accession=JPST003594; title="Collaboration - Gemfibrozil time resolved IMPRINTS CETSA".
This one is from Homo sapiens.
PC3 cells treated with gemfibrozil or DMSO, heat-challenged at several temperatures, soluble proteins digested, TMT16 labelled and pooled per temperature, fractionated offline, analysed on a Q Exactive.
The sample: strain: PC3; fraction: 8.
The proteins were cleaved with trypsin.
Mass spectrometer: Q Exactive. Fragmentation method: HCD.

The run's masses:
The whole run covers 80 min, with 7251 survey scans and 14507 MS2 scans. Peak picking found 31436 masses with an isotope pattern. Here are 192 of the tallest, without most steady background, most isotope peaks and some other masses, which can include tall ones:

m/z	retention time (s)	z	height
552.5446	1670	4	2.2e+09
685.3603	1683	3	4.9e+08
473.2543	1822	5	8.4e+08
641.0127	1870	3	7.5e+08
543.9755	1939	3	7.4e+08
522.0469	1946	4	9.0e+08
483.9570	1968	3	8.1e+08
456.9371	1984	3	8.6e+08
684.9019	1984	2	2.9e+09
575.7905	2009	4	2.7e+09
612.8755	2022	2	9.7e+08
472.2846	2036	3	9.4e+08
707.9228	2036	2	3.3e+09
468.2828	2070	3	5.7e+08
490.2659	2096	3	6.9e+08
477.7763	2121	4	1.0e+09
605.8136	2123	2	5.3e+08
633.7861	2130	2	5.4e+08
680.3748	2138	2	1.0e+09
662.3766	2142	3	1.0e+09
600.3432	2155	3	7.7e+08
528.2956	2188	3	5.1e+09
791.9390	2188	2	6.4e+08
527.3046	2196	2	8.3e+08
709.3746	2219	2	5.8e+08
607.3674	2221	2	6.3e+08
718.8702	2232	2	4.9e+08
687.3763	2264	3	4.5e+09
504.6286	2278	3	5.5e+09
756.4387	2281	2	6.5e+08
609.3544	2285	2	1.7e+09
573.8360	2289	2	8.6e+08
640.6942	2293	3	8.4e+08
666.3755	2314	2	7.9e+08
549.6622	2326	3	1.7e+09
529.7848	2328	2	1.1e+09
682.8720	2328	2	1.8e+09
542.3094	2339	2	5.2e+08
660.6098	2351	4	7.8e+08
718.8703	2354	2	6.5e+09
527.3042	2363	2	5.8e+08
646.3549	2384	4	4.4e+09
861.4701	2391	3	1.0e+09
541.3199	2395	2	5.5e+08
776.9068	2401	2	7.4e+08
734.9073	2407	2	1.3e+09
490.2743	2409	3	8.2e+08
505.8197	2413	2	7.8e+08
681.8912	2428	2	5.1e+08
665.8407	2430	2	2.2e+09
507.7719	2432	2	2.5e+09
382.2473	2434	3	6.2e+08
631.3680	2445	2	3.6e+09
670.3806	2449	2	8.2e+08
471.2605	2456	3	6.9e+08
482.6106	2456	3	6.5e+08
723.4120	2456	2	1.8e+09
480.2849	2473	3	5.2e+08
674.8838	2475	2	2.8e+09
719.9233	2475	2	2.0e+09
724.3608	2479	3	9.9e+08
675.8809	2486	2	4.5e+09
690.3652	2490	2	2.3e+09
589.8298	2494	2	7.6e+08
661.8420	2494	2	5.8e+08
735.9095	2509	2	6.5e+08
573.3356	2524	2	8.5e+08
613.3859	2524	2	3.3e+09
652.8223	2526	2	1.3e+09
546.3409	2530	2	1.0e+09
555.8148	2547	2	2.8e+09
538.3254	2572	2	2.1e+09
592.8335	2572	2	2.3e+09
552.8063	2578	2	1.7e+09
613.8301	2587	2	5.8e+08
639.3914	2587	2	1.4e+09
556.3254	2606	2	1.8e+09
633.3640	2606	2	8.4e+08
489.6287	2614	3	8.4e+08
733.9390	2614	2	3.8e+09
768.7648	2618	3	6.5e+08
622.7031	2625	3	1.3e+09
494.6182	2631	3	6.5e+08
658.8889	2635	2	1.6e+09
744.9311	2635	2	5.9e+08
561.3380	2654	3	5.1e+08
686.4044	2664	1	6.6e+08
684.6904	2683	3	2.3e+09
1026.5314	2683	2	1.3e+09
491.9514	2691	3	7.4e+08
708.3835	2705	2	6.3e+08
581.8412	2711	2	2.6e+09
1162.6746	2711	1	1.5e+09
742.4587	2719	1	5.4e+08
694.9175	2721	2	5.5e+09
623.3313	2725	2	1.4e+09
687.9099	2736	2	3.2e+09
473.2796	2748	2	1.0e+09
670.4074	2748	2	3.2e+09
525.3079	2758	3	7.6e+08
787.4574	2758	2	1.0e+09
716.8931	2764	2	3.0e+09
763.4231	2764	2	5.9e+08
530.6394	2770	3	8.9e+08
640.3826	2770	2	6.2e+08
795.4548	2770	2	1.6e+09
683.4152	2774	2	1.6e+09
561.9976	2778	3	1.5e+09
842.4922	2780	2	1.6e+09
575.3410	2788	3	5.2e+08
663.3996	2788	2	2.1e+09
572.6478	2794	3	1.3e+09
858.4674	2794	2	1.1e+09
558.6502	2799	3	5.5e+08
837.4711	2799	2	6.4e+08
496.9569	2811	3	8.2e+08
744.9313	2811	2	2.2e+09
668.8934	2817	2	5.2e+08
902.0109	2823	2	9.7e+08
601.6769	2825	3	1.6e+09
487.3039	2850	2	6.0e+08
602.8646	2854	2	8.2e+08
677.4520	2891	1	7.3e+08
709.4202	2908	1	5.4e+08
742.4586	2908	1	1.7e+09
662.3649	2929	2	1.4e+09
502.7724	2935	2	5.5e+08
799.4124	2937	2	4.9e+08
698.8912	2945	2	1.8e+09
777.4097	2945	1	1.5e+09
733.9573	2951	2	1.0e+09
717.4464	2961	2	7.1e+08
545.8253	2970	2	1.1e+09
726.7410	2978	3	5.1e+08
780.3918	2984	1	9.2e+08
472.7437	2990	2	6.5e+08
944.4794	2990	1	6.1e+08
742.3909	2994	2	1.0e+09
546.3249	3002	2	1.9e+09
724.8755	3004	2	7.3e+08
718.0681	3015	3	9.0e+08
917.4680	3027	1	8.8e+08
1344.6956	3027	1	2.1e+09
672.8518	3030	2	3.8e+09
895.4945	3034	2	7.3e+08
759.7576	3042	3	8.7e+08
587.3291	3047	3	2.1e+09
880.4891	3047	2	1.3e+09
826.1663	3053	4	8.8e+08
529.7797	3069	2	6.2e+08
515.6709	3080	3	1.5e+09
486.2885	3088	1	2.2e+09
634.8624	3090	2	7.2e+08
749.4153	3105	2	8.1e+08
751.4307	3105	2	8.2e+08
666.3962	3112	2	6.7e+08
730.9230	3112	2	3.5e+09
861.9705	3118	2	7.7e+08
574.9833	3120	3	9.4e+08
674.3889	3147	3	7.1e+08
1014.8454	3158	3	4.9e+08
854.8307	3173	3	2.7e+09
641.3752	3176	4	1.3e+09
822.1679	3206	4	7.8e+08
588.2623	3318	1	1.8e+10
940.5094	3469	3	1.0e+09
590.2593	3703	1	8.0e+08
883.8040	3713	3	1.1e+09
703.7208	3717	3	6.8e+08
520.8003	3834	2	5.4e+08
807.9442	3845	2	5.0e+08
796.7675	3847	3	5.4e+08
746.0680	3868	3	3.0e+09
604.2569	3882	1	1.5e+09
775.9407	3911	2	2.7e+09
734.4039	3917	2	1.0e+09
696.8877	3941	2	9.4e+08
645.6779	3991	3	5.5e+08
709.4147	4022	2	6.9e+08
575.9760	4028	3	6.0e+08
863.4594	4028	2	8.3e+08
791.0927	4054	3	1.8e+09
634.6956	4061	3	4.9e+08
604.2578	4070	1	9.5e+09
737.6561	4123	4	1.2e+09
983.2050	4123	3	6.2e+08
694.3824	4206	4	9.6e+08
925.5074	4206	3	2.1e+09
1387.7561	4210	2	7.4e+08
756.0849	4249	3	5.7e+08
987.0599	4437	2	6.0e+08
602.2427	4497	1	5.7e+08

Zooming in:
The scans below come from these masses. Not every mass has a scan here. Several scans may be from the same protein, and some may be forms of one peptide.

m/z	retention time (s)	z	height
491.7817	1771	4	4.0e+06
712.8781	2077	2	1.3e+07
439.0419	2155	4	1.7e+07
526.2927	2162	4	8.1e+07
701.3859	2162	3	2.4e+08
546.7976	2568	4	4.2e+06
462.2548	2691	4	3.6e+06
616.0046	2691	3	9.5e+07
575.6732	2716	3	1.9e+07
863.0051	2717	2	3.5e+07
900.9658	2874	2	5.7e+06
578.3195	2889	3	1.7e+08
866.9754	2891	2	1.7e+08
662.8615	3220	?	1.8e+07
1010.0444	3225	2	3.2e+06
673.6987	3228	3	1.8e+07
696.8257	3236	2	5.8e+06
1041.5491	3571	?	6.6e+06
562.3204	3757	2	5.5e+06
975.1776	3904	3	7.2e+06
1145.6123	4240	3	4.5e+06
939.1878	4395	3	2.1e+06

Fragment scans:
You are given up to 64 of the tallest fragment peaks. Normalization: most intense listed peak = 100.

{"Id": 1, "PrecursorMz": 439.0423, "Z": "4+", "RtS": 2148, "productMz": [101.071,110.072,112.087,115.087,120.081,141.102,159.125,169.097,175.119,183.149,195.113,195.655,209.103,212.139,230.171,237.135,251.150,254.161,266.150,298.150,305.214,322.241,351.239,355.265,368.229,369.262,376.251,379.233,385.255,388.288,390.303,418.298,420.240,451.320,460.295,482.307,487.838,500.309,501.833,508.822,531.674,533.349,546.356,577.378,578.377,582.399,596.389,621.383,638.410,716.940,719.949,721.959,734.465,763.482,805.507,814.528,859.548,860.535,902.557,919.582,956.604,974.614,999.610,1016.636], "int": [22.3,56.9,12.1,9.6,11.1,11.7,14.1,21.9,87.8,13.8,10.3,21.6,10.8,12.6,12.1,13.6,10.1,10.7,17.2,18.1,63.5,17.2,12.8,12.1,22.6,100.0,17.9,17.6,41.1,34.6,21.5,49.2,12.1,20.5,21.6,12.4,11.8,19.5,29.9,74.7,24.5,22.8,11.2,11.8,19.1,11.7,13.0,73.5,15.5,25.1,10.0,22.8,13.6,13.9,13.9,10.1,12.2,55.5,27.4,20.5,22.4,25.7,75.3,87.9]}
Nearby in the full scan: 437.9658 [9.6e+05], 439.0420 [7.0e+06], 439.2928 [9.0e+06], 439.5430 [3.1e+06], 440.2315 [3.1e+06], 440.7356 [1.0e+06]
Annotation:
| m/z | ion |
|---|---|
| 175.12 | y1 +R |
| 385.26 | y3 +PI |
| 638.41 | y5 +PR |
| 376.25 | y6^2 +L |
| 919.58 | y8 +PA |
| 460.30 | y8^2 |
| 1016.64 | y9 +P |
| 508.82 | y9^2 |
| 369.26 | b1^2 +[+304.2071]-K[+304.2071] |
| 501.83 | b4^2 +PPA |
| 368.23 | y3-17 |
| 621.38 | y5-17 |
| 734.47 | y6-17 |
| 805.51 | y7-17 |
| 902.56 | y8-17 |
| 999.61 | y9-17 |
| 500.31 | y9-17^2 |
| 141.10 | int(PA-28) |
| 169.10 | int(PA) |
| 195.11 | int(PP) |
| 254.16 | int(PR) |
| 266.15 | int(PPA) |
| 379.23 | int(PPAL) |
| 112.09 | imm R-17 |
| 305.21 | whole tag |
Match: [+304.2071]-K[+304.2071]PPALPRPIR
Assignment confidence: firm, 99%
Source protein: Retinaldehyde dehydrogenase 3 (ALDH1A3, P47895)

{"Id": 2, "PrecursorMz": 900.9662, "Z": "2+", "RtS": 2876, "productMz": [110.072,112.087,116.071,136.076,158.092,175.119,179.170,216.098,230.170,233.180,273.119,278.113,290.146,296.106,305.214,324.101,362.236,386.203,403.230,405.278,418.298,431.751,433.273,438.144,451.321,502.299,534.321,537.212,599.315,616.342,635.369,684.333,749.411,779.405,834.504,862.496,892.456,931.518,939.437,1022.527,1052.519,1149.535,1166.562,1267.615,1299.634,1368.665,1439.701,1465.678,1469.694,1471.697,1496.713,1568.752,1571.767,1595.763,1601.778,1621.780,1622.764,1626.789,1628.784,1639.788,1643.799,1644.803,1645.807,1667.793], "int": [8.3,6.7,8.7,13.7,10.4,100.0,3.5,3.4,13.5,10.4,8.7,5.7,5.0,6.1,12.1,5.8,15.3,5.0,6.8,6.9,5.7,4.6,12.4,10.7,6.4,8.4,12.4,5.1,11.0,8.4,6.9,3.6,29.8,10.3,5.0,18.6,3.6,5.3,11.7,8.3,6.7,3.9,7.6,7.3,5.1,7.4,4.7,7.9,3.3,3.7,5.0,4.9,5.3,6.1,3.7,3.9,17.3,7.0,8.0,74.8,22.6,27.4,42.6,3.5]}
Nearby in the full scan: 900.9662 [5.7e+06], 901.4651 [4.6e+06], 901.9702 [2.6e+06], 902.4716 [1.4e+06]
Annotation:
| m/z | ion |
|---|---|
| 175.12 | y1 +R |
| 290.15 | y2 +D |
| 403.23 | y3 +L |
| 502.30 | y4 +V |
| 616.34 | y5 +N |
| 779.41 | y6 +Y |
| 939.44 | y7 +C[+57.0215] |
| 1052.52 | y8 +I |
| 1166.56 | y9 +N |
| 1267.62 | y10 +T |
| 1368.67 | y11 +T |
| 1439.70 | y12 +A |
| 362.24 | b1 +[+304.2071]-G |
| 433.27 | b2 +A |
| 534.32 | b3 +T |
| 635.37 | b4 +T |
| 749.41 | b5 +N |
| 862.50 | b6 +I |
| 1022.53 | b7 +C[+57.0215] |
| 1299.63 | b9 +YN |
| 158.09 | y1-17 |
| 273.12 | y2-17 |
| 386.20 | y3-17 |
| 599.32 | y5-17 |
| 1149.54 | y9-17 |
| 405.28 | a2 |
| 834.50 | a6 |
| 892.46 | prec-17^2 |
| 216.10 | int(TN) |
| 278.11 | int(YN) |
| 296.11 | int(C[+57.0215]Y-28) |
| 324.10 | int(C[+57.0215]Y) |
| 438.14 | int(C[+57.0215]YN) |
| 537.21 | int(C[+57.0215]YNV) |
| 112.09 | imm R-17 |
| 136.08 | imm Y |
| 305.21 | whole tag |
Match: [+304.2071]-GATTNIC[+57.0215]YNVLDR
Assignment confidence: firm, 99%
Source protein: Acetyl-coenzyme A synthetase, cytoplasmic (ACSS2, Q9NR19)

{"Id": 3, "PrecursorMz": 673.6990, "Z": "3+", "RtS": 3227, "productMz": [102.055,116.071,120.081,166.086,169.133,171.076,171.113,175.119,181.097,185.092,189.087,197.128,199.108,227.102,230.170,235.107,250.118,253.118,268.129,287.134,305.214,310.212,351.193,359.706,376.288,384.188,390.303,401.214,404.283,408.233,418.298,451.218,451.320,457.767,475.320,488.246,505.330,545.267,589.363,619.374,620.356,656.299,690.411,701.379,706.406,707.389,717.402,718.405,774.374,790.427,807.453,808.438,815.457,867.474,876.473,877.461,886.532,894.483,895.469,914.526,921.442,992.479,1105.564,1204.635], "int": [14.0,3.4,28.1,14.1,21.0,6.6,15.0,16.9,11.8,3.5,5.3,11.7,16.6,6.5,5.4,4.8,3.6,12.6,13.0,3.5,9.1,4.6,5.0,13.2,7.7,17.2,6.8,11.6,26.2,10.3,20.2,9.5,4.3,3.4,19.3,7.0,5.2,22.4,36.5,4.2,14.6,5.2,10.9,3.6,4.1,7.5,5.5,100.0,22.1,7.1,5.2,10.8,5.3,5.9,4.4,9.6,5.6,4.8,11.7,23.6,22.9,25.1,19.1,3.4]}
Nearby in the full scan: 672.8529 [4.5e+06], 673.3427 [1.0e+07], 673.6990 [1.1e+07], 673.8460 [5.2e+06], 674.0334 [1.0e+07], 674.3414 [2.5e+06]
Annotation:
| m/z | ion |
|---|---|
| 175.12 | y1 +R |
| 401.21 | y3 +PE |
| 488.25 | y4 +S |
| 545.27 | y5 +G |
| 774.37 | y7 +TQ |
| 921.44 | y8 +F |
| 992.48 | y9 +A |
| 1105.56 | y10 +L |
| 1204.64 | y11 +V |
| 404.28 | b1 +[+304.2071]-V |
| 475.32 | b2 +A |
| 589.36 | b3 +N |
| 718.41 | b4 +E |
| 815.46 | b5 +P |
| 914.53 | b6 +V |
| 287.13 | y2-17 |
| 384.19 | y3-17 |
| 656.30 | y6-17 |
| 701.38 | b4-17 |
| 376.29 | a1 |
| 690.41 | a4 |
| 886.53 | a6 |
| 169.13 | int(PV-28) |
| 185.09 | int(SP) |
| 197.13 | int(PV) |
| 199.11 | int(EP-28) |
| 227.10 | int(EP) |
| 310.21 | int(PVL) |
| 102.06 | imm E |
| 120.08 | imm F |
| 305.21 | whole tag |
Match: [+304.2071]-VANEPVLAFTQGSPER
Assignment confidence: firm, 99%
Source protein: Delta-1-pyrroline-5-carboxylate dehydrogenase, mitochondrial (ALDH4A1, P30038)

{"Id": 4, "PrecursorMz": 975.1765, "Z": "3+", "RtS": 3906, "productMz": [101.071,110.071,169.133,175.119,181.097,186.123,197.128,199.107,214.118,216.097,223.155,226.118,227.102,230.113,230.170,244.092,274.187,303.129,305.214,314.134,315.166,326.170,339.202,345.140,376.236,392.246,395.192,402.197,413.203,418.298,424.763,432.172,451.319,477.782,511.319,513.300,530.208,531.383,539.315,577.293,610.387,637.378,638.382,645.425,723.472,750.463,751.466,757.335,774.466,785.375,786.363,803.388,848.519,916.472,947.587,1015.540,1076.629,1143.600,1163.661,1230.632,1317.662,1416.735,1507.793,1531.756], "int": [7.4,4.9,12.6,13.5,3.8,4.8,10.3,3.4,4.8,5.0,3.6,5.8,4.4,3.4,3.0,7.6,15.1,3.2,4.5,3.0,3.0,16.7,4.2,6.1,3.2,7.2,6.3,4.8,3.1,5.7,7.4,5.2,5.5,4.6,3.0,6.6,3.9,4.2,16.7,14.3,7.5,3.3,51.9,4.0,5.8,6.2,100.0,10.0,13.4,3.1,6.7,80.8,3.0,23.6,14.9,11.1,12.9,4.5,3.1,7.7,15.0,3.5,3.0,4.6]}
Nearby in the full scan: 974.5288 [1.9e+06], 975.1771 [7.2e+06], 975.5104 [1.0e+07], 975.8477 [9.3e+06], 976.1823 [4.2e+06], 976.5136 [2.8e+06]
Annotation:
| m/z | ion |
|---|---|
| 175.12 | y1 +R |
| 274.19 | y2 +V |
| 577.29 | y5 +SSE |
| 803.39 | y7 +PE |
| 402.20 | y7^2 |
| 916.47 | y8 +I |
| 1015.54 | y9 +V |
| 1143.60 | y10 +Q |
| 1230.63 | y11 +S |
| 1317.66 | y12 +S |
| 1416.74 | y13 +V |
| 1531.76 | y14 +D |
| 392.25 | b1 +[+304.2071]-S |
| 539.32 | b2 +F |
| 638.38 | b3 +V |
| 751.47 | b4 +L |
| 848.52 | b5 +P |
| 947.59 | b6 +V |
| 1076.63 | b7 +E |
| 1163.66 | b8 +S |
| 1507.79 | b11 +TQD |
| 785.38 | y7-18 |
| 786.36 | y7-17 |
| 511.32 | a2 |
| 610.39 | a3 |
| 723.47 | a4 |
| 169.13 | int(PV-28) |
| 197.13 | int(PV) |
| 199.11 | int(PE-28) |
| 216.10 | int(SQ) |
| 227.10 | int(PE) |
| 230.11 | int(TQ) |
| 244.09 | int(QD) |
| 303.13 | int(SSQ) |
| 314.13 | int(PES) |
| 315.17 | int(SQV) |
| 326.17 | int(PVE) |
| 345.14 | int(TQD) |
| 413.20 | int(PVES) |
| 432.17 | int(STQD) |
| 530.21 | int(PESSE) |
| 101.07 | imm Q |
| 305.21 | whole tag |
Match: [+304.2071]-SFVLPVESTQDVSSQVIPESSEVR
Assignment confidence: firm, 99%
Source protein: Beta/gamma crystallin domain-containing protein 1 (CRYBG1, Q9Y4K1)

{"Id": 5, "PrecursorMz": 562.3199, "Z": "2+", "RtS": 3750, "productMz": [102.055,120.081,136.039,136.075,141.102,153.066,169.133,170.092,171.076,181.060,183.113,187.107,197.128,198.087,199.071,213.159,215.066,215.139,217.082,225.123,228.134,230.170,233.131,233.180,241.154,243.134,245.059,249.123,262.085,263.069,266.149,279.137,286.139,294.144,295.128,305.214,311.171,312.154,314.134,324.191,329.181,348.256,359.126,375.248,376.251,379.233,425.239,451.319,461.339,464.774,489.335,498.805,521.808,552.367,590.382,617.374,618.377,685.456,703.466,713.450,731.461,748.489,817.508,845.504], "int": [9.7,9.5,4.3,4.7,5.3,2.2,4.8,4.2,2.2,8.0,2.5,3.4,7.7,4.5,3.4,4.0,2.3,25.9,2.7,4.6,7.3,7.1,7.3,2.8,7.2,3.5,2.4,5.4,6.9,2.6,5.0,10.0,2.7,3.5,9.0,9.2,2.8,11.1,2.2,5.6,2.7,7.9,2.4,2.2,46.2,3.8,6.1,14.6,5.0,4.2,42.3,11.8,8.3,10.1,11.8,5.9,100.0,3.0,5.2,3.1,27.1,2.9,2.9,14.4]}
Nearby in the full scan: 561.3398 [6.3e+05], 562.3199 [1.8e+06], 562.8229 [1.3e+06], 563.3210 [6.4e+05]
Annotation:
| m/z | ion |
|---|---|
| 279.14 | y2 +M[+15.9949]L |
| 376.25 | b1 +[+304.2071]-A |
| 489.34 | b2 +L |
| 618.38 | b3 +E |
| 731.46 | b4 +L |
| 845.50 | b5 +N |
| 215.14 | y2-64 |
| 329.18 | y3-64 |
| 713.45 | b4-18 |
| 348.26 | a1 |
| 461.34 | a2 |
| 590.38 | a3 |
| 703.47 | a4 |
| 817.51 | a5 |
| 225.12 | int(LE-18) |
| 228.13 | int(LN) |
| 243.13 | int(LE) |
| 262.09 | int(NM[+15.9949]) |
| 102.06 | imm E |
| 305.21 | whole tag |
Match: [+304.2071]-ALELNM[+15.9949]L
Assignment confidence: good, 95%
Source protein: Phosphoserine aminotransferase (PSAT1, Q9Y617)

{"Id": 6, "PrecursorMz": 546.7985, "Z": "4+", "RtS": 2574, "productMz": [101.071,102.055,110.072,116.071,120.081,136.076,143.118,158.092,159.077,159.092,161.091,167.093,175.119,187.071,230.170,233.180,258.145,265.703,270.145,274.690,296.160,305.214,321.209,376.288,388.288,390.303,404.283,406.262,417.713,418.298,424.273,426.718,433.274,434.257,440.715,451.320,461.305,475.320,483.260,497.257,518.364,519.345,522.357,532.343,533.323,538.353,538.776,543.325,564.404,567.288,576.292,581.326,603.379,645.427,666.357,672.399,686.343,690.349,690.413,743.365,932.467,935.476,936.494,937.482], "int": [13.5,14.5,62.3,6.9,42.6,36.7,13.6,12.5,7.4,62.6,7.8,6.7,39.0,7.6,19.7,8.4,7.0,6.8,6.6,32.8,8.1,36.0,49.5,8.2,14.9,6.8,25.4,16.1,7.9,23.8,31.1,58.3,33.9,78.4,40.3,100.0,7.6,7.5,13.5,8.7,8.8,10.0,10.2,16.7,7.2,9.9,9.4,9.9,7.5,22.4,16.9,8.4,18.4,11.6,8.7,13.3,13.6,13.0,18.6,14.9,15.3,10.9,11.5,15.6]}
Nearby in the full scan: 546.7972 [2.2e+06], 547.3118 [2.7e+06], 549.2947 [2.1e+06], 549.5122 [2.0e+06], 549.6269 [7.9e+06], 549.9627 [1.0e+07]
Annotation:
| m/z | ion |
|---|---|
| 451.32 | y1 +K[+304.2071] |
| 274.69 | y2^2 +P |
| 434.26 | b1 +[+304.2071]-E |
| 686.34 | b3 +HN[+0.9840] |
| 743.37 | b4 +G |
| 440.72 | b5^2 +H |
| 497.26 | b6^2 +I |
| 576.29 | b8^2 +TG |
| 690.35 | b10^2 +ID |
| 538.78 | b7-18^2 |
| 567.29 | b8-18^2 |
| 406.26 | a1 |
| 543.33 | a2 |
| 102.06 | imm E |
| 110.07 | imm H |
| 159.09 | imm W |
| 305.21 | whole tag |
Match: [+304.2071]-EHN[+0.9840]GHITGIDWAPK[+304.2071]
Assignment confidence: firm, 98%
Source protein: Actin-related protein 2/3 complex subunit 1A (ARPC1A, Q92747)

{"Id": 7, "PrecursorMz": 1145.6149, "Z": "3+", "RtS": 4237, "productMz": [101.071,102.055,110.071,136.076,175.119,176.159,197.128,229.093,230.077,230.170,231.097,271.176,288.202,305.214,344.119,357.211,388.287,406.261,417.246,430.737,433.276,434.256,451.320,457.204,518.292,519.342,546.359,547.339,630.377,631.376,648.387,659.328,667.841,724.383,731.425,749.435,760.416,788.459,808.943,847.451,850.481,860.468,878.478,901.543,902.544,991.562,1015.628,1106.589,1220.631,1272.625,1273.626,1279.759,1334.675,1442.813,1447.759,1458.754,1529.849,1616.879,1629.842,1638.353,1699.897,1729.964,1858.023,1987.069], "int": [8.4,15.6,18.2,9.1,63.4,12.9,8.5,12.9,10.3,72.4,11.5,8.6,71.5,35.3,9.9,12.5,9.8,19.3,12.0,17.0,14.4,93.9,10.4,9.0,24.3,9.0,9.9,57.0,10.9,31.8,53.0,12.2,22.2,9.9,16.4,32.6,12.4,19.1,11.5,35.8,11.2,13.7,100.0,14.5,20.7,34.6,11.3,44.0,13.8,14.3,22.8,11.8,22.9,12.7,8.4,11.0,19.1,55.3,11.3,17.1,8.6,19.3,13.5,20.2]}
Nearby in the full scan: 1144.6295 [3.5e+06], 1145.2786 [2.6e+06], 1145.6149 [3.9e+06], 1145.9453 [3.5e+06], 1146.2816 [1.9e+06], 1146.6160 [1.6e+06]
Annotation:
| m/z | ion |
|---|---|
| 175.12 | y1 +R |
| 288.20 | y2 +L |
| 417.25 | y3 +E |
| 518.29 | y4 +T |
| 631.38 | y5 +I |
| 760.42 | y6 +E |
| 847.45 | y7 +S |
| 1279.76 | y8 +K[+304.2071] |
| 1442.81 | y9 +Y |
| 1529.85 | y10 +S |
| 1616.88 | y11 +S |
| 808.94 | y11^2 |
| 1729.96 | y12 +I |
| 1858.02 | y13 +Q |
| 1987.07 | y14 +E |
| 434.26 | b1 +[+304.2071]-E |
| 547.34 | b2 +L |
| 648.39 | b3 +T |
| 749.44 | b4 +T |
| 878.48 | b5 +E |
| 991.56 | b6 +I |
| 1106.59 | b7 +D |
| 1220.63 | b8 +N |
| 1334.68 | b9 +N |
| 1447.76 | b10 +I |
| 271.18 | y2-17 |
| 630.38 | b3-18 |
| 731.43 | b4-18 |
| 860.47 | b5-18 |
| 406.26 | a1 |
| 519.34 | a2 |
| 850.48 | a5 |
| 229.09 | int(NN) |
| 230.08 | int(DN) |
| 231.10 | int(TE) |
| 344.12 | int(DNN) |
| 457.20 | int(IDNN) |
| 101.07 | imm Q |
| 102.06 | imm E |
| 136.08 | imm Y |
| 305.21 | whole tag |
Match: [+304.2071]-ELTTEIDNNIEQISSYK[+304.2071]SEITELR with an M+1 precursor
Assignment confidence: firm, 99%
Source protein: Keratin, type I cytoskeletal 10 (KRT10, P13645) (or a close relative), a common contaminant

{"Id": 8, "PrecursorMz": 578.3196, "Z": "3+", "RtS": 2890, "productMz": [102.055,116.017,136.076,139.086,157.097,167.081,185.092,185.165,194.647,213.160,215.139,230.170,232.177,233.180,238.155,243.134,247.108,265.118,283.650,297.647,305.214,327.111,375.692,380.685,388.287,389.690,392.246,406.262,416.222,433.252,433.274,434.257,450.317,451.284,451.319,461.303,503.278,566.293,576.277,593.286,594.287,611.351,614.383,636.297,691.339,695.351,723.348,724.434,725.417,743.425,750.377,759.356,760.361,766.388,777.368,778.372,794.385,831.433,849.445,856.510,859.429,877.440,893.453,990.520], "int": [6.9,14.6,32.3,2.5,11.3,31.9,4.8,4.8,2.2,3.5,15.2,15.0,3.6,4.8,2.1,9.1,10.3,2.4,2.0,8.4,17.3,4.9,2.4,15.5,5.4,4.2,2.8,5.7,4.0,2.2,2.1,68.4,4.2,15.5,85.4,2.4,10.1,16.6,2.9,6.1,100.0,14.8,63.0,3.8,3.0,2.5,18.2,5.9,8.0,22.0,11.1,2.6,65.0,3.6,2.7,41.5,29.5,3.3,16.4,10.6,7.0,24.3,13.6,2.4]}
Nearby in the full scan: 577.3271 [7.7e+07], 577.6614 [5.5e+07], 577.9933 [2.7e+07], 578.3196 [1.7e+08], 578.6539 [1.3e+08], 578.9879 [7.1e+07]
Annotation:
| m/z | ion |
|---|---|
| 451.32 | y1 +K[+304.2071] |
| 614.38 | y2 +Y |
| 743.43 | y3 +E |
| 856.51 | y4 +L |
| 434.26 | b1 +[+304.2071]-E |
| 594.29 | b2 +C[+57.0215] |
| 691.34 | b3 +P |
| 778.37 | b4 +S |
| 877.44 | b5 +V |
| 990.52 | b6 +L |
| 725.42 | y3-18 |
| 576.28 | b2-18 |
| 760.36 | b4-18 |
| 859.43 | b5-18 |
| 406.26 | a1 |
| 566.29 | a2 |
| 750.38 | a4 |
| 849.45 | a5 |
| 157.10 | int(PS-28) |
| 167.08 | int(PS-18) |
| 185.09 | int(PS) |
| 185.17 | int(VL-28) |
| 213.16 | int(VL) |
| 215.14 | int(LE-28) |
| 243.13 | int(LE) |
| 102.06 | imm E |
| 136.08 | imm Y |
| 305.21 | whole tag |
Match: [+304.2071]-EC[+57.0215]PSVLEYK[+304.2071]
Assignment confidence: firm, 99%
Source protein: Phosphoserine aminotransferase (PSAT1, Q9Y617)
Likely interfering peptide: [+304.2071]-SSDEAVILC[+57.0215]K[+304.2071] [z=3] - y2 611.35, b4 723.35, y3 724.43, b5 794.39, b6 893.45

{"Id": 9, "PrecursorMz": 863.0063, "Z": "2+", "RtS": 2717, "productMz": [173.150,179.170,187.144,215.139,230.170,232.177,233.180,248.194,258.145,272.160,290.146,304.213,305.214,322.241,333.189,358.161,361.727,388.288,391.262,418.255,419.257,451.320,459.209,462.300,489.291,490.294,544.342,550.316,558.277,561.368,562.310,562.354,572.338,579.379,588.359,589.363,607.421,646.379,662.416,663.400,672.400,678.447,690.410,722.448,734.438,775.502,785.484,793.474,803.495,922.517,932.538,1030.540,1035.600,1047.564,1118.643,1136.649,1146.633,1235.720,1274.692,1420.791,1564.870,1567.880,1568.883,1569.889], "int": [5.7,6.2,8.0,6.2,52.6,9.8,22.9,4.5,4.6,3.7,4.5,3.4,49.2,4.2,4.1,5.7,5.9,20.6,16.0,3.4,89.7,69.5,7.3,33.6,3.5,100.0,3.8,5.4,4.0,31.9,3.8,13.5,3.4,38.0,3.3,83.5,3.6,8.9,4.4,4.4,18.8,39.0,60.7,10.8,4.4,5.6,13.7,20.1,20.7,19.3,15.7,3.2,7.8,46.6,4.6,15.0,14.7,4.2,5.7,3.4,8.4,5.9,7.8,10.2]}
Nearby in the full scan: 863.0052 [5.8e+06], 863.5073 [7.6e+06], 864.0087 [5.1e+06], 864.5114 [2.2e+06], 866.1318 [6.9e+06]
Annotation:
| m/z | ion |
|---|---|
| 451.32 | y1 +K[+304.2071] |
| 579.38 | y2 +Q |
| 678.45 | y3 +V |
| 793.47 | y4 +D |
| 922.52 | y5 +E |
| 1035.60 | y6 +I |
| 1136.65 | y7 +T |
| 1235.72 | y8 +V |
| 419.26 | b1 +[+304.2071]-N |
| 490.29 | b2 +A |
| 589.36 | b3 +V |
| 690.41 | b4 +T |
| 803.50 | b5 +I |
| 932.54 | b6 +E |
| 1047.56 | b7 +D |
| 1146.63 | b8 +V |
| 1274.69 | b9 +Q |
| 562.35 | y2-17 |
| 1118.64 | y7-18 |
| 572.34 | b3-17 |
| 672.40 | b4-18 |
| 785.48 | b5-18 |
| 1030.54 | b7-17 |
| 391.26 | a1 |
| 462.30 | a2 |
| 561.37 | a3 |
| 662.42 | a4 |
| 775.50 | a5 |
| 187.14 | int(TI-28) |
| 215.14 | int(TI) |
| 272.16 | int(AVT) |
| 358.16 | int(IED) |
| 459.21 | int(TIED) |
| 305.21 | whole tag |
Match: [+304.2071]-NAVTIEDVQK[+304.2071]
Assignment confidence: firm, 99%
Source protein: Phosphoserine aminotransferase (PSAT1, Q9Y617)

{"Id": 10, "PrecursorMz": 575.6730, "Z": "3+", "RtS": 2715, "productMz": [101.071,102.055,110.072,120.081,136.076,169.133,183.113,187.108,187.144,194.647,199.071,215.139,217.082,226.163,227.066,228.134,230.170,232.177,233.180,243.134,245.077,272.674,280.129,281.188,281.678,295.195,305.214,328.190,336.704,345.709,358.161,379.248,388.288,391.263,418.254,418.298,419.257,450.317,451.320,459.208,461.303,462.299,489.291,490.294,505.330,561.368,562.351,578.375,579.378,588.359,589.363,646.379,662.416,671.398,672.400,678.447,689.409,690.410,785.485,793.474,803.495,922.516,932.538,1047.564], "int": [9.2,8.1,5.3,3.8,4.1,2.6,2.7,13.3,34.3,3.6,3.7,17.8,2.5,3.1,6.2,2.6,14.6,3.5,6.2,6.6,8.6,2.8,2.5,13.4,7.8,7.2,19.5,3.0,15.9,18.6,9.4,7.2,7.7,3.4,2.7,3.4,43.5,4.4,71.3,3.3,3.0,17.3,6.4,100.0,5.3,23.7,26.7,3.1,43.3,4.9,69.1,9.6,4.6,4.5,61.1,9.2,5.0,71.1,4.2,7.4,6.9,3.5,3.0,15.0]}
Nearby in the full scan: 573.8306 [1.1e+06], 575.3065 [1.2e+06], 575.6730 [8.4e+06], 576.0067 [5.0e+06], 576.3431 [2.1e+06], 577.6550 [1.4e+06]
Same neutral mass as scan 9, at another charge and at about the same time. Recurring here: scan 9's b5, b6, b7, y1, y2, y3, y4 and y5.
Annotation:
| m/z | ion |
|---|---|
| 451.32 | y1 +K[+304.2071] |
| 226.16 | y1^2 |
| 579.38 | y2 +Q |
| 678.45 | y3 +V |
| 793.47 | y4 +D |
| 922.52 | y5 +E |
| 419.26 | b1 +[+304.2071]-N |
| 490.29 | b2 +A |
| 589.36 | b3 +V |
| 690.41 | b4 +T |
| 803.50 | b5 +I |
| 932.54 | b6 +E |
| 1047.56 | b7 +D |
| 562.35 | y2-17 |
| 281.68 | y2-17^2 |
| 672.40 | b4-18 |
| 785.49 | b5-18 |
| 391.26 | a1 |
| 462.30 | a2 |
| 561.37 | a3 |
| 662.42 | a4 |
| 187.14 | int(TI-28) |
| 215.14 | int(TI) |
| 217.08 | int(ED-28) |
| 227.07 | int(ED-18) |
| 228.13 | int(VQ) |
| 243.13 | int(IE) |
| 245.08 | int(ED) |
| 358.16 | int(IED) |
| 459.21 | int(TIED) |
| 101.07 | imm Q |
| 102.06 | imm E |
| 305.21 | whole tag |
Match: [+304.2071]-NAVTIEDVQK[+304.2071]
Assignment confidence: firm, 99%
Source protein: Phosphoserine aminotransferase (PSAT1, Q9Y617)

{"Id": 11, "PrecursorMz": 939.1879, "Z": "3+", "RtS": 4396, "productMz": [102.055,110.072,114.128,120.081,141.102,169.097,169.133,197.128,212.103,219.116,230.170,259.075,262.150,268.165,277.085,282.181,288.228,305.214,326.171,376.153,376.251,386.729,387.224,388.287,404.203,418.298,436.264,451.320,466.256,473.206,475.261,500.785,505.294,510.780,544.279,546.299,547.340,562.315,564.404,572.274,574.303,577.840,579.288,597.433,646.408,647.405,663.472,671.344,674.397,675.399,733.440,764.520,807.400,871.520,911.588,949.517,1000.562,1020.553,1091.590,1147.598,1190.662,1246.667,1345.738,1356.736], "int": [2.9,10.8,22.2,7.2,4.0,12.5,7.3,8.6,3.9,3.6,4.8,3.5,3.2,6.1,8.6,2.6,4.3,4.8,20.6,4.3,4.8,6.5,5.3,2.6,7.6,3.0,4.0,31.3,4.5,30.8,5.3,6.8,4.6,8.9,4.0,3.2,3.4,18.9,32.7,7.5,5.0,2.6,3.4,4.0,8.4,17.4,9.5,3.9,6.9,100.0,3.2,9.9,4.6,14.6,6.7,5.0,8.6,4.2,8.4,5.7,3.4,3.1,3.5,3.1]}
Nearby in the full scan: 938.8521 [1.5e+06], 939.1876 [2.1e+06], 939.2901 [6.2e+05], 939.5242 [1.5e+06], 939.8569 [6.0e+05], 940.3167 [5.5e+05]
Annotation:
| m/z | ion |
|---|---|
| 451.32 | y1 +K[+304.2071] |
| 564.40 | y2 +L |
| 663.47 | y3 +V |
| 764.52 | y4 +T |
| 911.59 | y5 +F |
| 1356.74 | y10 |
| 376.25 | b1 +[+304.2071]-A |
| 505.29 | b2 +E |
| 562.32 | b3 +G |
| 675.40 | b4 +I |
| 871.52 | b6 +PV |
| 1000.56 | b7 +E |
| 1147.60 | b8 +M[+15.9949] |
| 1246.67 | b9 +V |
| 1345.74 | b10 +V |
| 647.41 | a4 |
| 169.13 | int(PV-28) |
| 197.13 | int(PV) |
| 259.08 | int(EM[+15.9949]-18) |
| 268.17 | int(GIP) |
| 277.09 | int(EM[+15.9949]) |
| 326.17 | int(PVE) |
| 376.15 | int(VEM[+15.9949]) |
| 473.21 | int(PVEM[+15.9949]) |
| 572.27 | int(PVEM[+15.9949]V) |
| 671.34 | int(PVEM[+15.9949]VV) |
| 102.06 | imm E |
| 120.08 | imm F |
| 305.21 | whole tag |
Match: [+304.2071]-AEGIPVEM[+15.9949]VVIGDDSAFTVLK[+304.2071] with an M+1 precursor
Assignment confidence: firm, 99%
Source protein: Triokinase/FMN cyclase (TKFC, Q3LXA3)

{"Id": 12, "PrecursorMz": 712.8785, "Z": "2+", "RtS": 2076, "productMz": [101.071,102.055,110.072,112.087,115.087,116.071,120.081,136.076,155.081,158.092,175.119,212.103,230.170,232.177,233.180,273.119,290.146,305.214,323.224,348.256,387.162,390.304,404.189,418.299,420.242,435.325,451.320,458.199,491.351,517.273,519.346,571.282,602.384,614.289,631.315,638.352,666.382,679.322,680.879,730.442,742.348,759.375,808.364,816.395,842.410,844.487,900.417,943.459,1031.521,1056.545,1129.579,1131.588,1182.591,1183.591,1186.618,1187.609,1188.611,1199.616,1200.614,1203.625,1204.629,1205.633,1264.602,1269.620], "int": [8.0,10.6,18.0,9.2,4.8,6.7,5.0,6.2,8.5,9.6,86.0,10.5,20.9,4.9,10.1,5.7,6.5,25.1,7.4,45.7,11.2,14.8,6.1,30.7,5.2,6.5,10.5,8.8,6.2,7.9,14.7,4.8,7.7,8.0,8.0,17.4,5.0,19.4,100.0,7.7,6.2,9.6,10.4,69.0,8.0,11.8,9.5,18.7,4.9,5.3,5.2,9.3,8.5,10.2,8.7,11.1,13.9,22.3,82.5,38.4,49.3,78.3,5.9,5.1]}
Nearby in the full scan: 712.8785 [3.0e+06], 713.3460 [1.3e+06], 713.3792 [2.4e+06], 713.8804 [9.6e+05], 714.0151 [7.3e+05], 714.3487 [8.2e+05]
Annotation:
| m/z | ion |
|---|---|
| 175.12 | y1 +R |
| 290.15 | y2 +D |
| 404.19 | y3 +N |
| 517.27 | y4 +L |
| 631.32 | y5 +N |
| 759.38 | y6 +Q |
| 418.30 | b1 +[+304.2071]-L |
| 519.35 | b2 +T |
| 666.38 | b3 +M[+15.9949] |
| 158.09 | y1-17 |
| 273.12 | y2-17 |
| 387.16 | y3-17 |
| 614.29 | y5-17 |
| 742.35 | y6-17 |
| 842.41 | y7-64 |
| 943.46 | y8-64 |
| 602.38 | b3-64 |
| 730.44 | b4-64 |
| 844.49 | b5-64 |
| 390.30 | a1 |
| 491.35 | a2 |
| 680.88 | prec-64^2 |
| 101.07 | imm Q |
| 112.09 | imm R-17 |
| 305.21 | whole tag |
Match: [+304.2071]-LTM[+15.9949]QNLNDR
Assignment confidence: good, 95%
Source protein: Keratin, type I cytoskeletal 19 (KRT19, P08727) (or a close relative)

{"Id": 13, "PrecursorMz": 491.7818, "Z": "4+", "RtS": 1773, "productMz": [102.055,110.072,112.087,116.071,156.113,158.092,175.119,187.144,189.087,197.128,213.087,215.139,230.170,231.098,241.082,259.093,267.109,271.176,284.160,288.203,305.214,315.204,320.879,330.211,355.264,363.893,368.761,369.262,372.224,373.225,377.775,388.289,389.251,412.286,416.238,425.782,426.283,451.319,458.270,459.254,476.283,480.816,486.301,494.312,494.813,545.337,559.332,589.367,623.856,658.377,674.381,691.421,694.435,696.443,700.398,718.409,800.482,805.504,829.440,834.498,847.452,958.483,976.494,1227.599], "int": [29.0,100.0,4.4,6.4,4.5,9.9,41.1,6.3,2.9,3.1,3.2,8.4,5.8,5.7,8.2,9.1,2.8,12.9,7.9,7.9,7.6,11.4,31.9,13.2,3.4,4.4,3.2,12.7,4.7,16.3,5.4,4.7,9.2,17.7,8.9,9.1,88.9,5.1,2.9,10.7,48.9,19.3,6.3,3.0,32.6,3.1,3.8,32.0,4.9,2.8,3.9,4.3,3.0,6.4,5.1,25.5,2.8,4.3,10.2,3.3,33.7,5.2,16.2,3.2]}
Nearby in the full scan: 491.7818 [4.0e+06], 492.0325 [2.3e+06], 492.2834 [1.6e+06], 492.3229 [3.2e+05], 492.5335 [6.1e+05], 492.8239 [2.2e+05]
Annotation:
| m/z | ion |
|---|---|
| 175.12 | y1 +R |
| 288.20 | y2 +L |
| 389.25 | y3 +T |
| 476.28 | y4 +S |
| 589.37 | y5 +I |
| 718.41 | y6 +E |
| 847.45 | y7 +E |
| 976.49 | y8 +E |
| 1227.60 | y10 +NH |
| 369.26 | b1^2 +[+304.2071]-K[+304.2071] |
| 426.28 | b2^2 +N |
| 494.81 | b3^2 +H |
| 330.21 | b3^3 |
| 559.33 | b4^2 +E |
| 373.23 | b4^3 |
| 623.86 | b5^2 +E |
| 416.24 | b5^3 |
| 459.25 | b6^3 +E |
| 158.09 | y1-17 |
| 271.18 | y2-17 |
| 372.22 | y3-17 |
| 458.27 | y4-18 |
| 700.40 | y6-18 |
| 829.44 | y7-18 |
| 958.48 | y8-18 |
| 486.30 | b3-17^2 |
| 187.14 | int(TL-28) |
| 189.09 | int(ST) |
| 197.13 | int(TL-18) |
| 215.14 | int(TL) |
| 231.10 | int(EE-28) |
| 241.08 | int(EE-18) |
| 259.09 | int(EE) |
| 267.11 | int(HE) |
| 102.06 | imm E |
| 110.07 | imm H |
| 112.09 | imm R-17 |
| 305.21 | whole tag |
Match: [+304.2071]-K[+304.2071]NHEEEISTLR
Assignment confidence: firm, 99%
Source protein: Keratin, type I cytoskeletal 19 (KRT19, P08727) (or a close relative)

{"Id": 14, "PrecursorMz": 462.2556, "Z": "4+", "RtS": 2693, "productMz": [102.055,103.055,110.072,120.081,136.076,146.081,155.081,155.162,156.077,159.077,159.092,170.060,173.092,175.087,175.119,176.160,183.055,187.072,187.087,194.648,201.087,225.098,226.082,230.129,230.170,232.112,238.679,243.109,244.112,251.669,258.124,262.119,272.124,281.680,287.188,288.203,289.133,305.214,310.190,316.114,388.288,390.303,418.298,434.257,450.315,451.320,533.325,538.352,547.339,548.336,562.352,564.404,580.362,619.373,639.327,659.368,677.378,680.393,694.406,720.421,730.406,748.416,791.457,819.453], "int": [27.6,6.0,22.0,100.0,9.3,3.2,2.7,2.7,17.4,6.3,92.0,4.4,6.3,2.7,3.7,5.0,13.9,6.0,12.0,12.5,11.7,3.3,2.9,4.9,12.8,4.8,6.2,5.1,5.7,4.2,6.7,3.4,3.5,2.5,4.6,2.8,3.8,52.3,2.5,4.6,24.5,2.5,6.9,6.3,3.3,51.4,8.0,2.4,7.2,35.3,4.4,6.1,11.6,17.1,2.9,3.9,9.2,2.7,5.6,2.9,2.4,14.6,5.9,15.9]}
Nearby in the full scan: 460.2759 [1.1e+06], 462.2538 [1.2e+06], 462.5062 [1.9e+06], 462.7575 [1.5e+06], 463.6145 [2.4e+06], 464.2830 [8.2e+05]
Annotation:
| m/z | ion |
|---|---|
| 451.32 | y1 +K[+304.2071] |
| 580.36 | y2 +E |
| 694.41 | y3 +N |
| 548.34 | b2 +K[+304.2071]D |
| 619.37 | b3 +A |
| 310.19 | b3^2 |
| 748.42 | b4 +E |
| 819.45 | b5 +A |
| 562.35 | y2-18 |
| 281.68 | y2-18^2 |
| 677.38 | y3-17 |
| 730.41 | b4-18 |
| 720.42 | a4 |
| 791.46 | a5 |
| 159.08 | int(DA-28) |
| 173.09 | int(AE-28) |
| 187.07 | int(DA) |
| 201.09 | int(AE) |
| 230.13 | int(AW-28) |
| 258.12 | int(AW) |
| 262.12 | int(FN) |
| 272.12 | int(AEA) |
| 316.11 | int(DAE) |
| 102.06 | imm E |
| 120.08 | imm F |
| 159.09 | imm W |
| 305.21 | whole tag |
Match: K[+304.2071]DAEAWFNEK[+304.2071]
Assignment confidence: good, 95%
Source protein: Keratin, type I cytoskeletal 10 (KRT10, P13645) (or a close relative), a common contaminant

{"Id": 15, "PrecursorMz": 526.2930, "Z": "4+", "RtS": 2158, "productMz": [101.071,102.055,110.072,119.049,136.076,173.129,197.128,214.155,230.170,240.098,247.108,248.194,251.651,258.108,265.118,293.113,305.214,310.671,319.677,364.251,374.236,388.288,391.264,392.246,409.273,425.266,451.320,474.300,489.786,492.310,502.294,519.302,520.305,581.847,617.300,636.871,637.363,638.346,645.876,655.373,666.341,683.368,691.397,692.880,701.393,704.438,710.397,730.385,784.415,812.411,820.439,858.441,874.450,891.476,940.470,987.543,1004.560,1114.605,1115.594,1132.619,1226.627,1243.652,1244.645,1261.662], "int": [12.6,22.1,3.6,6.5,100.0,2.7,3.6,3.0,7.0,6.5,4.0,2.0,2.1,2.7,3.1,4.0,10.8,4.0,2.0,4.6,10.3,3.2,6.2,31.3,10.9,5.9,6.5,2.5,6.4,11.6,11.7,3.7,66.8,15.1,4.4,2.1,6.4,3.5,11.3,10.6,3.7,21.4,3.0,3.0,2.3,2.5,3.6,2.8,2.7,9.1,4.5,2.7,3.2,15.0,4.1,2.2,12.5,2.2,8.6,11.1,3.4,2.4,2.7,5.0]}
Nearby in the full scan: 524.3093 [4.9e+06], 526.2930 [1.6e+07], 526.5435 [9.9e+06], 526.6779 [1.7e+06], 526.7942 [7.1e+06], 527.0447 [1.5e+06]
Annotation:
| m/z | ion |
|---|---|
| 451.32 | y1 +K[+304.2071] |
| 425.27 | y4^2 +QNR |
| 489.79 | y5^2 +E |
| 581.85 | y7^2 +LA |
| 645.88 | y8^2 +Q |
| 710.40 | y9^2 +E |
| 392.25 | b1 +[+304.2071]-S |
| 520.31 | b2 +Q |
| 683.37 | b3 +Y |
| 812.41 | b4 +E |
| 940.47 | b5 +Q |
| 704.44 | y3-17 |
| 636.87 | y8-18^2 |
| 637.36 | y8-17^2 |
| 701.39 | y9-18^2 |
| 502.29 | b2-18 |
| 666.34 | b3-17 |
| 364.25 | a1 |
| 492.31 | a2 |
| 655.37 | a3 |
| 784.42 | a4 |
| 240.10 | int(EQ-18) |
| 258.11 | int(EQ) |
| 265.12 | int(YE-28) |
| 293.11 | int(YE) |
| 101.07 | imm Q |
| 102.06 | imm E |
| 136.08 | imm Y |
| 305.21 | whole tag |
Match: [+304.2071]-SQYEQLAEQNRK[+304.2071]
Assignment confidence: firm, 99%
Source protein: Keratin, type I cytoskeletal 10 (KRT10, P13645) (or a close relative), a common contaminant

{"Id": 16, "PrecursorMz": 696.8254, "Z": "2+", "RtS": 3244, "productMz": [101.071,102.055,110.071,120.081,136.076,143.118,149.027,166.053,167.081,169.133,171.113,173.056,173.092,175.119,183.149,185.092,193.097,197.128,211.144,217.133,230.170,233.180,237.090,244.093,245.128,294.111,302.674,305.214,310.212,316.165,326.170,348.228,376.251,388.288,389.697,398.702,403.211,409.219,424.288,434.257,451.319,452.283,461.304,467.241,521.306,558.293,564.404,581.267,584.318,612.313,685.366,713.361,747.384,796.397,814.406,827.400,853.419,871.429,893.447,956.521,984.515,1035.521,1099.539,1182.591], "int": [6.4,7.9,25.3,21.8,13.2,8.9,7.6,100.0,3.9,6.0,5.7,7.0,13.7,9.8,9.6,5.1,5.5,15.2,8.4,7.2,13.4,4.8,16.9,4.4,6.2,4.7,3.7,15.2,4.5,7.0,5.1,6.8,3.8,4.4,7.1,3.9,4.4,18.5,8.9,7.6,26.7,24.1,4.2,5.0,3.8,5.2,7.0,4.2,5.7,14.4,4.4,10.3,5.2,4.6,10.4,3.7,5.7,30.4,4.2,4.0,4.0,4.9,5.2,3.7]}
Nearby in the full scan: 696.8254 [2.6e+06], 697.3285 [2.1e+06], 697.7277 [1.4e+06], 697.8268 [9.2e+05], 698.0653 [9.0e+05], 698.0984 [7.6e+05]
Annotation:
| m/z | ion |
|---|---|
| 166.05 | y1 +M[+15.9949] |
| 237.09 | y2 +A |
| 294.11 | y3 +G |
| 452.28 | b1 +[+304.2071]-F |
| 612.31 | b2 +C[+57.0215] |
| 713.36 | b3 +T |
| 814.41 | b4 +T |
| 871.43 | b5 +G |
| 984.52 | b6 +I |
| 1099.54 | b7 +D |
| 102.06 | y1-64 |
| 173.09 | y2-64 |
| 796.40 | b4-18 |
| 853.42 | b5-18 |
| 424.29 | a1 |
| 584.32 | a2 |
| 685.37 | a3 |
| 956.52 | a6 |
| 143.12 | int(GI-28) |
| 171.11 | int(GI) |
| 173.06 | int(DG) |
| 244.09 | int(DGA) |
| 120.08 | imm F |
| 305.21 | whole tag |
Match: [+304.2071]-FC[+57.0215]TTGIDGAM[+15.9949]
Assignment confidence: firm, 99%
Source protein: Actin-related protein 2/3 complex subunit 1A (ARPC1A, Q92747)

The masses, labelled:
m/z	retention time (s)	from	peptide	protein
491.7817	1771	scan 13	[+304.2071]-K[+304.2071]NHEEEISTLR	KRT19 (or a close relative)
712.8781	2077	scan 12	[+304.2071]-LTM[+15.9949]QNLNDR	KRT19 (or a close relative)
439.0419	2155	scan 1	[+304.2071]-K[+304.2071]PPALPRPIR	ALDH1A3
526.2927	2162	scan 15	[+304.2071]-SQYEQLAEQNRK[+304.2071]	KRT10 (or a close relative), a contaminant
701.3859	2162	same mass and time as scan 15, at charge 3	[+304.2071]-SQYEQLAEQNRK[+304.2071]	KRT10 (or a close relative), a contaminant
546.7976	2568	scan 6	[+304.2071]-EHN[+0.9840]GHITGIDWAPK[+304.2071]	ARPC1A
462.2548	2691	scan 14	K[+304.2071]DAEAWFNEK[+304.2071]	KRT10 (or a close relative), a contaminant
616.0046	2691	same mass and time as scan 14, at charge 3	K[+304.2071]DAEAWFNEK[+304.2071]	KRT10 (or a close relative), a contaminant
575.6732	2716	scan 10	[+304.2071]-NAVTIEDVQK[+304.2071]	PSAT1
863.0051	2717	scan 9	[+304.2071]-NAVTIEDVQK[+304.2071]	PSAT1
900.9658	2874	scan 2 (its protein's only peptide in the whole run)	[+304.2071]-GATTNIC[+57.0215]YNVLDR	ACSS2 (rests on one peptide)
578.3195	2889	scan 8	[+304.2071]-EC[+57.0215]PSVLEYK[+304.2071]	PSAT1
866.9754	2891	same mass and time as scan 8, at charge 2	[+304.2071]-EC[+57.0215]PSVLEYK[+304.2071]	PSAT1
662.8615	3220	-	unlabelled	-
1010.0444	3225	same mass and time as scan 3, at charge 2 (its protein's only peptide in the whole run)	[+304.2071]-VANEPVLAFTQGSPER	ALDH4A1 (rests on one peptide)
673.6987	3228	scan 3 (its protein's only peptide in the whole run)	[+304.2071]-VANEPVLAFTQGSPER	ALDH4A1 (rests on one peptide)
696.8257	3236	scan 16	[+304.2071]-FC[+57.0215]TTGIDGAM[+15.9949]	ARPC1A
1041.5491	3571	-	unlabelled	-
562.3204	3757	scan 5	[+304.2071]-ALELNM[+15.9949]L	PSAT1
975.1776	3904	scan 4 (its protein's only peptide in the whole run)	[+304.2071]-SFVLPVESTQDVSSQVIPESSEVR	CRYBG1 (rests on one peptide)
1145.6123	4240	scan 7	[+304.2071]-ELTTEIDNNIEQISSYK[+304.2071]SEITELR with an M+1 precursor	KRT10 (or a close relative), a contaminant
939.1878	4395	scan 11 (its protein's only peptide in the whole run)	[+304.2071]-AEGIPVEM[+15.9949]VVIGDDSAFTVLK[+304.2071] with an M+1 precursor	TKFC (rests on one peptide)

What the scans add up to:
- Scans 5, 8, 9 and 10: 3 peptides of Phosphoserine aminotransferase (PSAT1, Q9Y617). These scans cover residues 223-231, 324-330 and 347-356 of its 370 residues.
- Scans 6 and 16: 2 peptides of Actin-related protein 2/3 complex subunit 1A (ARPC1A, Q92747). These scans cover residues 50-63 and 343-352 of its 370 residues.
- Scans 7, 14 and 15: 3 peptides of Keratin, type I cytoskeletal 10 (KRT10, P13645), a common contaminant. These scans cover residues 323-343 and 346-369 of its 584 residues. 1 of the peptides could also come from a close relative.
- Scans 12 and 13: 2 peptides of Keratin, type I cytoskeletal 19 (KRT19, P08727). These scans cover residues 82-90 and 216-226 of its 400 residues. 1 of the peptides could also come from a close relative.